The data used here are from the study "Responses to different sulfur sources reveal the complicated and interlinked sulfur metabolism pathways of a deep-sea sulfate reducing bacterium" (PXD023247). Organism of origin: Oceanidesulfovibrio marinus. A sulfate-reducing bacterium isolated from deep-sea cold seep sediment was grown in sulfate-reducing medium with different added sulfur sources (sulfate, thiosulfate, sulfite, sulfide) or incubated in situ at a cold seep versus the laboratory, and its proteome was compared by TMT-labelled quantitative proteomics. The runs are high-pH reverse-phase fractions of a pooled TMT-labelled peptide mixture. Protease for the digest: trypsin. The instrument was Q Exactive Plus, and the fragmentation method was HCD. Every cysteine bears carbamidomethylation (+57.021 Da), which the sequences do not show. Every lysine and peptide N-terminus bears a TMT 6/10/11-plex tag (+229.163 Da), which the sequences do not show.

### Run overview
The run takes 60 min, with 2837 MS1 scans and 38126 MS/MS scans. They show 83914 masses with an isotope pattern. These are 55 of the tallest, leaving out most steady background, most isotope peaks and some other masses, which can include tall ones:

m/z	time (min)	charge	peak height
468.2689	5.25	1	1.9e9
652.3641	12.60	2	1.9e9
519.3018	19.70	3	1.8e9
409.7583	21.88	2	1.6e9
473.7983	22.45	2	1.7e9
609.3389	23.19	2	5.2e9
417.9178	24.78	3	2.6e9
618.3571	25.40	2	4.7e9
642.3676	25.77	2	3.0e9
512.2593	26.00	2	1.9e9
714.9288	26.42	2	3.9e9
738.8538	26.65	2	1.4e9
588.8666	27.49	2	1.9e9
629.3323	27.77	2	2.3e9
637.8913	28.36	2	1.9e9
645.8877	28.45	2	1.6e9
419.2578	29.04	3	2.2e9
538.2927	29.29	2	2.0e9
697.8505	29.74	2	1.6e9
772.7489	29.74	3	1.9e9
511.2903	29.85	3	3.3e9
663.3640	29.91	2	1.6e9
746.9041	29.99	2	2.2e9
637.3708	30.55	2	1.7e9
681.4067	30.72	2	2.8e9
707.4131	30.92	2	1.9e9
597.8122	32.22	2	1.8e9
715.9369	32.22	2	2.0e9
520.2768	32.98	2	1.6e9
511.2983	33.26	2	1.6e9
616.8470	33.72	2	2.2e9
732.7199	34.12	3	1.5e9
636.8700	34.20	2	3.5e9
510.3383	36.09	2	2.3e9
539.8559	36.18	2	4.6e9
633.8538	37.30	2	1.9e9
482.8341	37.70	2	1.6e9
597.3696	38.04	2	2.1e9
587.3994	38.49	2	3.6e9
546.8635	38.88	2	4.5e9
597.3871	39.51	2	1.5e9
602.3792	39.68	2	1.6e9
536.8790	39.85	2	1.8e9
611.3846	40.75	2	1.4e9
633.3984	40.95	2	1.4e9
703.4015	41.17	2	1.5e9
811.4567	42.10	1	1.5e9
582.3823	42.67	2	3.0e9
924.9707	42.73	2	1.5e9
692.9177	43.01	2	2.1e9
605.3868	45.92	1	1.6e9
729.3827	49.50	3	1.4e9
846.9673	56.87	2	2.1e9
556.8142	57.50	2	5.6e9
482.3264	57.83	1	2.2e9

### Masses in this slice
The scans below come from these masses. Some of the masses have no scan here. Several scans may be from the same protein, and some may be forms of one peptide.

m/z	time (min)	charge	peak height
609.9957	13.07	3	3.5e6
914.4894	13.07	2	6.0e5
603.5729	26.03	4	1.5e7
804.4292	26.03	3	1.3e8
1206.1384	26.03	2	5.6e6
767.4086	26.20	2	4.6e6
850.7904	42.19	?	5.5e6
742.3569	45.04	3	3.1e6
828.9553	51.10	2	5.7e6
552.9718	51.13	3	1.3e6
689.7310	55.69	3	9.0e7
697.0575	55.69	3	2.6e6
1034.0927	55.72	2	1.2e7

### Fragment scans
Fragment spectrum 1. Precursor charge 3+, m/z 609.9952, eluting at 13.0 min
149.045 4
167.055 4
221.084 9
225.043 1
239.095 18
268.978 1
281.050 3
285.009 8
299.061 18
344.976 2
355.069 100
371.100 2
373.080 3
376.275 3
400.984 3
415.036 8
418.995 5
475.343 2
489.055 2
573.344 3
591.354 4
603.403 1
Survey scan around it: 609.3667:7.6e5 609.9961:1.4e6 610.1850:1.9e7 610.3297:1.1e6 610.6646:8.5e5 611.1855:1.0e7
Sequence: STTSSSAGESTQVK - 0.60 / other - 0.40
Fragment matches:
ion	m/z
y1	376.275
y2	475.343
y3	603.403

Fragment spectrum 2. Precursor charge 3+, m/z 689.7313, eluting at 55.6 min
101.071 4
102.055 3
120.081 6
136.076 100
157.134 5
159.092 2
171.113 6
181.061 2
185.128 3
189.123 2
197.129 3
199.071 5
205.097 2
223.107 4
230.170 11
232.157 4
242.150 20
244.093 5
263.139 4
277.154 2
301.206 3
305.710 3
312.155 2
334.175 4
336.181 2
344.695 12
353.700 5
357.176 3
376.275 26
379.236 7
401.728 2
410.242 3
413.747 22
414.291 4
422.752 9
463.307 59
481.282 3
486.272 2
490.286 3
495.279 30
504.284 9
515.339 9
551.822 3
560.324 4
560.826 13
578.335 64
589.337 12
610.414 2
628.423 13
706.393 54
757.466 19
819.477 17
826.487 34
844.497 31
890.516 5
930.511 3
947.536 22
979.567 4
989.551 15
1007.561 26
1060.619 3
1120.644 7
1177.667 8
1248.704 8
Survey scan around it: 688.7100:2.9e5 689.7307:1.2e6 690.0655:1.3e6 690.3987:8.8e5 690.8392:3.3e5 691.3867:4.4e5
Sequence: ALTLESYLGALQDSK - 0.99
Fragment matches:
ion	m/z
y1	376.275
y2	463.307
y2^2+	232.157
y3	578.335
y4	706.393
y4^2+	353.700
y5	819.477
y5^2+	410.242
y6	890.516
y7	947.536
y8	1060.619
b1	301.206
b2	414.291
b3	515.339
b4	628.423
b5	757.466
b6	844.497
b7	1007.561
b8	1120.644
b9	1177.667
b10	1248.704
y3-H2O	560.324
y4-H2O^2+	344.695
y5-NH3^2+	401.728
y7-NH3	930.511
b4-H2O	610.414
b6-H2O	826.487
b7-H2O	989.551
a7	979.567
internal AL-CO	157.134
internal LG	171.113
internal AL	185.128
internal LQ	242.150
internal QD	244.093
internal YL	277.154
internal YLG	334.175
internal LQD	357.176
imm. Q	101.071
imm. E	102.055
imm. Y	136.076
tag ion	230.170

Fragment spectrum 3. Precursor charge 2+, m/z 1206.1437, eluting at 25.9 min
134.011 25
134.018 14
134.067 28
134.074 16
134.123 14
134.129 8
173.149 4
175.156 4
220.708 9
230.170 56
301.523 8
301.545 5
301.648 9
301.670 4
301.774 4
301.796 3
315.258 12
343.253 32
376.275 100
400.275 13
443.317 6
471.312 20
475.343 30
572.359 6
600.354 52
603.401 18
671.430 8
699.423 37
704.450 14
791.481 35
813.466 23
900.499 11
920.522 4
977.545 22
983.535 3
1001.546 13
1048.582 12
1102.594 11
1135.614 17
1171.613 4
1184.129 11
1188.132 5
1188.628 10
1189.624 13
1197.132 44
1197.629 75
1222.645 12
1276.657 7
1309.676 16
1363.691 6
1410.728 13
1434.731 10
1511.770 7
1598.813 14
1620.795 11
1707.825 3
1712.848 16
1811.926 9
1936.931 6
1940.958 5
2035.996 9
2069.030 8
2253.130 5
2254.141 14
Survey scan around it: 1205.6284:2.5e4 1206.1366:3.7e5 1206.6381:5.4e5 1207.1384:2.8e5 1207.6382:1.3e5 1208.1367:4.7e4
Sequence: LGAEVNSTTSSSAGESTQVK - 0.99
Fragment matches:
ion	m/z
y1	376.275
y2	475.343
y3	603.401
y4	704.450
y5	791.481
y6	920.522
y7	977.545
y8	1048.582
y9	1135.614
y10	1222.645
y11	1309.676
y12	1410.728
y13	1511.770
y14	1598.813
y15	1712.848
y16	1811.926
y17	1940.958
y19	2069.030
b1	343.253
b2	400.275
b3	471.312
b4	600.354
b5	699.423
b6	813.466
b7	900.499
b8	1001.546
b9	1102.594
b10	1189.624
b11	1276.657
b12	1363.691
b13	1434.731
b15	1620.795
b16	1707.825
b18	1936.931
b19	2035.996
b8-H2O	983.535
b10-H2O	1171.613
a1	315.258
a3	443.317
a4	572.359
a5	671.430
precursor-H2O^2+	1197.132
precursor-NH3^2+	1197.629
tag ion	230.170

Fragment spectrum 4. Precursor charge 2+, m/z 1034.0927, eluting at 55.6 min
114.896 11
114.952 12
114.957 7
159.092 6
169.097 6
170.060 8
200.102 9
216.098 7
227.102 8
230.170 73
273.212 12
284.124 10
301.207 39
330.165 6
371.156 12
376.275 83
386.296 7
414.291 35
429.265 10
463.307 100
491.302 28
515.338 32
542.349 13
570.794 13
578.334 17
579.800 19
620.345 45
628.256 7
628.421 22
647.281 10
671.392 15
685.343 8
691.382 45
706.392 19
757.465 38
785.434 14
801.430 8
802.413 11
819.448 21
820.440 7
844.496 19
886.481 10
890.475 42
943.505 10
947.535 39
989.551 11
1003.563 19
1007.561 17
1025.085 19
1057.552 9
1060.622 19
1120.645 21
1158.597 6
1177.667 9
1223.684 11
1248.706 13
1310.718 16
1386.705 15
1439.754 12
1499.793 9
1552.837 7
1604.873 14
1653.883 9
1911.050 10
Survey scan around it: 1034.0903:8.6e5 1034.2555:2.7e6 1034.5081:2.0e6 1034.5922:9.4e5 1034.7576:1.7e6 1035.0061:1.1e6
The same neutral mass as scan 2, in a different charge state and at about the same time. Shared peaks include scan 2's b9, b10, y1, y2, y3, y4, y7 and y8.
Sequence: ALTLESYLGALQDSK - 0.99
Fragment matches:
ion	m/z
y1	376.275
y2	463.307
y3	578.334
y4	706.392
y7	947.535
y8	1060.622
y9	1223.684
y10	1310.718
y11	1439.754
y12	1552.837
y13	1653.883
b1	301.207
b2	414.291
b3	515.338
b4	628.421
b5	757.465
b6	844.496
b7	1007.561
b8	1120.645
b9	1177.667
b10	1248.706
b13	1604.873
b7-H2O	989.551
a1	273.212
a2	386.296
precursor-H2O^2+	1025.085
internal LES	330.165
tag ion	230.170

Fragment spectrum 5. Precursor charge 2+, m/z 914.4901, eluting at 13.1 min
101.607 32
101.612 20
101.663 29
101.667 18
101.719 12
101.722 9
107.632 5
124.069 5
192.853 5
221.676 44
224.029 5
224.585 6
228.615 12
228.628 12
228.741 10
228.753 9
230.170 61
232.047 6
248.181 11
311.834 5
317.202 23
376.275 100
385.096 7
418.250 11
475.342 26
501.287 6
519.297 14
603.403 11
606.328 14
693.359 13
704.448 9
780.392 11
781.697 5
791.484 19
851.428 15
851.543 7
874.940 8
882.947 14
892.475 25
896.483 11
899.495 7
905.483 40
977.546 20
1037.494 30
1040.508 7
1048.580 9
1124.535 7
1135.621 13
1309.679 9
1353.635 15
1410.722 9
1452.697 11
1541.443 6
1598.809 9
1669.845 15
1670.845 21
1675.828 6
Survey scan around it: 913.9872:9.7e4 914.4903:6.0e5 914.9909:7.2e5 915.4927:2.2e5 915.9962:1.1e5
Compared with scan 3, this peptide measures about 583.31 Da lighter. The peaks in common include scan 3's y3, y4, y5, y7, y8, y9, y11 and y12. Shifted by that mass: scan 3's b8 to 418.250 (b2 here), b9 to 519.297 (b3 here), b10 to 606.328 (b4 here), b11 to 693.359 (b5 here), b12 to 780.392 (b6 here).
Sequence: STTSSSAGESTQVK - 0.99
Fragment matches:
ion	m/z
y1	376.275
y2	475.342
y3	603.403
y4	704.448
y5	791.484
y7	977.546
y8	1048.580
y9	1135.621
y11	1309.679
y12	1410.722
b1	317.202
b2	418.250
b3	519.297
b4	606.328
b5	693.359
b6	780.392
b7	851.428
b9	1037.494
b10	1124.535
b12	1353.635
b13	1452.697
b3-H2O	501.287
precursor-H2O^2+	905.483
tag ion	230.170

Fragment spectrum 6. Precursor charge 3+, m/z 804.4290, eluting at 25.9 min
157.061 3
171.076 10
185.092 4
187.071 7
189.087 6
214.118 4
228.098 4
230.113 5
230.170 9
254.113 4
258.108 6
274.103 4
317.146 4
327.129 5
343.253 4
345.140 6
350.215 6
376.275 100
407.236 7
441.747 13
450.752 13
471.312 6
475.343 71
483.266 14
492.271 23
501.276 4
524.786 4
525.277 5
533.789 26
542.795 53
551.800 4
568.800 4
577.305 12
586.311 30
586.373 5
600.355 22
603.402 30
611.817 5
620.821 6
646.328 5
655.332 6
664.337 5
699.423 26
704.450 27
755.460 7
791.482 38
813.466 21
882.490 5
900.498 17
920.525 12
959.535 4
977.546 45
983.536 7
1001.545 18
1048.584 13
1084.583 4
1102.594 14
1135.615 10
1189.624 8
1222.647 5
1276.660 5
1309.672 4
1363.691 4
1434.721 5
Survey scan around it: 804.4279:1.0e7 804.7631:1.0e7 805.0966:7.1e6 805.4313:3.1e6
The same neutral mass as scan 3, in a different charge state and at about the same time. Shared peaks include that scan's y4, y5, y6, y7, y8, y9, y10 and y11.
Sequence: LGAEVNSTTSSSAGESTQVK - 0.99
Fragment matches:
ion	m/z
y1	376.275
y2	475.343
y3	603.402
y4	704.450
y5	791.482
y6	920.525
y7	977.546
y8	1048.584
y9	1135.615
y10	1222.647
y11	1309.672
b1	343.253
b3	471.312
b4	600.355
b5	699.423
b6	813.466
b7	900.498
b8	1001.545
b9	1102.594
b10	1189.624
b11	1276.660
b12	1363.691
b13	1434.721
y3-NH3	586.373
y7-H2O	959.535
b7-H2O	882.490
b8-H2O	983.536
b9-H2O	1084.583
internal ST-H2O	171.076
internal GE	187.071
internal ST	189.087
internal VN	214.118
internal TQ	230.113
internal GAE	258.108
internal GES	274.103
internal STQ	317.146
internal SAGE	345.140
tag ion	230.170

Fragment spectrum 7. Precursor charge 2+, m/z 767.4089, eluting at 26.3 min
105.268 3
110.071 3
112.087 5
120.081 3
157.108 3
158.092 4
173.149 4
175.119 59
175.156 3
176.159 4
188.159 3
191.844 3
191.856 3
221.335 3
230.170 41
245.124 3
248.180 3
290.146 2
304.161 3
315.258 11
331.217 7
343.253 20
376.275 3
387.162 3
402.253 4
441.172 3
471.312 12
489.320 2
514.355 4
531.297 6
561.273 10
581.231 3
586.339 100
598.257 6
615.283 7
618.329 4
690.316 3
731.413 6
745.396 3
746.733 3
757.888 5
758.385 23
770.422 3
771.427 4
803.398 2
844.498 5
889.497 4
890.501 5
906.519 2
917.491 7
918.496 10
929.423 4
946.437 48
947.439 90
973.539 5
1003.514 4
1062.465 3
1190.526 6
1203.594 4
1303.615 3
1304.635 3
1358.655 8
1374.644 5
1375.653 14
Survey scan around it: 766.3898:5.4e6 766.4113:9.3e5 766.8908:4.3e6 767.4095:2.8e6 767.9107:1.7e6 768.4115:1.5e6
Sequence: TAESLLEGNGASR - 0.99
Fragment matches:
ion	m/z
y1	175.119
y6	561.273
y7	690.316
y8	803.398
y10	1003.514
y12	1203.594
b1	331.217
b2	402.253
b3	531.297
b4	618.329
b5	731.413
b6	844.498
b7	973.539
y1-H2O	157.108
y1-NH3	158.092
y2-NH3	245.124
imm. R-NH3	112.087
tag ion	230.170
Probably co-isolated: LQDPSFPNNDR, 2+, precursor 766.39. Ions: y2 290.146, b2 471.312, b3 586.339, y5 615.283, b5 770.422, b6 917.491, y8 946.437

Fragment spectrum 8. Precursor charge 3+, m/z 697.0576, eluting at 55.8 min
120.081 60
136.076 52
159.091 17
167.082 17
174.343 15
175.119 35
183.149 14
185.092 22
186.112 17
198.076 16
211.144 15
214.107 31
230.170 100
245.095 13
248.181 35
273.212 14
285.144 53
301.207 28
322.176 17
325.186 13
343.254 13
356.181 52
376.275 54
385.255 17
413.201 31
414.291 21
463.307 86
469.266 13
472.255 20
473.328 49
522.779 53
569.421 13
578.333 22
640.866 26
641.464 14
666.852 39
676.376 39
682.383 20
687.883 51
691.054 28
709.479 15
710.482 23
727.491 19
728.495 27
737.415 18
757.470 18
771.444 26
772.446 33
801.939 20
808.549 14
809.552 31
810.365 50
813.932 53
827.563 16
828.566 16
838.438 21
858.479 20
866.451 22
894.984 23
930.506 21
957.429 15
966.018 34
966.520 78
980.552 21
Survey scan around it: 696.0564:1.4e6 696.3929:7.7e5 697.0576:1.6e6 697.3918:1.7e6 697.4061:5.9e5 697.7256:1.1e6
Sequence: unidentified

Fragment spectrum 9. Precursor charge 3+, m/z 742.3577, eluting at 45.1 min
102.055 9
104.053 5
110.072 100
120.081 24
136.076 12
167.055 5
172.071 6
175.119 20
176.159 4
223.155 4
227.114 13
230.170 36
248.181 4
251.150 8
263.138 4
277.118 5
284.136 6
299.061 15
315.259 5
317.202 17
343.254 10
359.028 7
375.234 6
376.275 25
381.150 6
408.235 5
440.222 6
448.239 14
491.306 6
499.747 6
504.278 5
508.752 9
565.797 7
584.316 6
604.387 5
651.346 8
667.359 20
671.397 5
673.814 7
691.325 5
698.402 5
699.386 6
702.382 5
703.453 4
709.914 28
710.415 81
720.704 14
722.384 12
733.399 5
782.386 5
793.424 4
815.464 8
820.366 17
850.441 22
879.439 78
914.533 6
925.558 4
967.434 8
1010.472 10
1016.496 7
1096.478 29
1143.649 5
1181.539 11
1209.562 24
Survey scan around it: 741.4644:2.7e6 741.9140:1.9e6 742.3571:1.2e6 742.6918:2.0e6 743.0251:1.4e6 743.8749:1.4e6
Sequence: W[+31.9898]NEEFELHPDTIFMR - 0.90
Fragment matches:
ion	m/z
y1	175.119
y5	667.359
y6	782.386
y7	879.439
y7^2+	440.222
y8	1016.496
y8^2+	508.752
b1	448.239
b3	691.325
b4	820.366
b5	967.434
b6	1096.478
b7	1209.562
b8^2+	673.814
y8-H2O^2+	499.747
internal LH-CO	223.155
internal LH	251.150
internal EF	277.118
imm. E	102.055
imm. M	104.053
imm. H	110.072
imm. F	120.081
tag ion	230.170

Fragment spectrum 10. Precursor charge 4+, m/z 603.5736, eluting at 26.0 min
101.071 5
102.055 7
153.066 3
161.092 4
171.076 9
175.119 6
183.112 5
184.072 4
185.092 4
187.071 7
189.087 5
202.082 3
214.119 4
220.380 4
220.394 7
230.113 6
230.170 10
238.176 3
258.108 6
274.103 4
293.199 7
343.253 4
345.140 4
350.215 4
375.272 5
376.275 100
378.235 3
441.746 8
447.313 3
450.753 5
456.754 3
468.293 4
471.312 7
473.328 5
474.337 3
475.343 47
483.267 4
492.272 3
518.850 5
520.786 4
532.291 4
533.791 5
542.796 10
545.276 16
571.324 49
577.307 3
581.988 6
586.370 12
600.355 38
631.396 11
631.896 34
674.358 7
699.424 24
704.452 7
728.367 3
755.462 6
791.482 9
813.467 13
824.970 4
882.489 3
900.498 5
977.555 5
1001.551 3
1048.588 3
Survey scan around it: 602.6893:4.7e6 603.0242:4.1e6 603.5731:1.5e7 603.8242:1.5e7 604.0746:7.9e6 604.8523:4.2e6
Same neutral mass as scan 6, at another charge and at about the same time. The peaks in common include scan 6's b7, b8, y1, y2, y4, y5, y7 and y8.
Sequence: LGAEVNSTTSSSAGESTQVK - 0.99
Fragment matches:
ion	m/z
y1	376.275
y2	475.343
y2^2+	238.176
y4	704.452
y5	791.482
y7	977.555
y8	1048.588
b1	343.253
b3	471.312
b4	600.355
b5	699.424
b6	813.467
b7	900.498
b8	1001.551
b7-H2O	882.489
internal ST-CO	161.092
internal ST-H2O	171.076
internal NS-H2O	184.072
internal GE	187.071
internal ST	189.087
internal NS	202.082
internal VN	214.119
internal TQ	230.113
internal GAE	258.108
internal GES	274.103
internal SAGE	345.140
imm. Q	101.071
imm. E	102.055
tag ion	230.170

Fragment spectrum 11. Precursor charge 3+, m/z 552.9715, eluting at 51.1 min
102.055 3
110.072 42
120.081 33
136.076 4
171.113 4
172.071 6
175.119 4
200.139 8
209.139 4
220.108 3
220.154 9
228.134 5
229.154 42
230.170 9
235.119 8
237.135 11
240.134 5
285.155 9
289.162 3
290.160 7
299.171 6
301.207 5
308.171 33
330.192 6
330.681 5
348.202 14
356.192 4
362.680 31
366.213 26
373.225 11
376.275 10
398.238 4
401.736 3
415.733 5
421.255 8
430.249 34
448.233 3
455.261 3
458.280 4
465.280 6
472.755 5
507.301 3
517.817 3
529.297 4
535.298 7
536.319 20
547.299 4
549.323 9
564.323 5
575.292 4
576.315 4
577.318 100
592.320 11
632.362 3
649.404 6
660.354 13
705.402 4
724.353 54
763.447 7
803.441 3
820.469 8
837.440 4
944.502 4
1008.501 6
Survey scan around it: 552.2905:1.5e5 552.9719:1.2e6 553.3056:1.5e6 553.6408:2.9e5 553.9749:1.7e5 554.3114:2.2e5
Sequence: AEFM[+15.9949]LGNIAVHPL - 0.99
Fragment matches:
ion	m/z
y2	229.154
y3	366.213
y4	465.280
y5	536.319
y6	649.404
y7	763.447
y8	820.469
b1	301.207
b2	430.249
b3	577.318
b4	724.353
b5	837.440
b7	1008.501
y3-H2O	348.202
y8-NH3	803.441
b4-CH4SO	660.354
b7-CH4SO	944.502
a3	549.323
precursor-NH3^3+	547.299
internal LG	171.113
internal GN	172.071
internal NI-CO	200.139
internal VH-CO	209.139
internal NI	228.134
internal HP	235.119
internal VH	237.135
internal LGN	285.155
internal NIA	299.171
internal AVH	308.171
internal GNIA	356.192
internal LGNI	398.238
internal IAVH	421.255
imm. E	102.055
imm. H	110.072
imm. F	120.081
tag ion	230.170

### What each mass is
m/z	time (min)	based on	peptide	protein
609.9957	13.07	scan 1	STTSSSAGESTQVK (uncertain)	Phosphoenolpyruvate synthase (A0A6P1ZK04), if the peptide is right
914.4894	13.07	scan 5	STTSSSAGESTQVK	Phosphoenolpyruvate synthase (A0A6P1ZK04)
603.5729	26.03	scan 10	LGAEVNSTTSSSAGESTQVK	Phosphoenolpyruvate synthase (A0A6P1ZK04)
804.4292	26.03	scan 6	LGAEVNSTTSSSAGESTQVK	Phosphoenolpyruvate synthase (A0A6P1ZK04)
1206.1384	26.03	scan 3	LGAEVNSTTSSSAGESTQVK	Phosphoenolpyruvate synthase (A0A6P1ZK04)
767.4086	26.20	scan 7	TAESLLEGNGASR	Phosphoenolpyruvate synthase (A0A6P1ZK04)
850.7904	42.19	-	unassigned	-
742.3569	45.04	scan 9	W[+31.9898]NEEFELHPDTIFMR	Phosphoenolpyruvate synthase (A0A6P1ZK04)
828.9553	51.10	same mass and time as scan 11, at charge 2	AEFM[+15.9949]LGNIAVHPL	Phosphoenolpyruvate synthase (A0A6P1ZK04)
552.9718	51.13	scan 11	AEFM[+15.9949]LGNIAVHPL	Phosphoenolpyruvate synthase (A0A6P1ZK04)
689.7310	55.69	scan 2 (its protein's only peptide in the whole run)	ALTLESYLGALQDSK	DUF1311 domain-containing protein (A0ABX6NJU2) (rests on one peptide)
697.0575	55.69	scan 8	unassigned	-
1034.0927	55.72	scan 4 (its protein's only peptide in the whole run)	ALTLESYLGALQDSK	DUF1311 domain-containing protein (A0ABX6NJU2) (rests on one peptide)

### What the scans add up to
- Scans 3, 5, 6, 7, 9, 10 and 11: 5 peptides of Phosphoenolpyruvate synthase (DQK91_06945, A0A6P1ZK04). These scans cover residues 128-147, 446-460, 471-483 and 631-643 of its 1201 residues. Scan 1 may belong here too.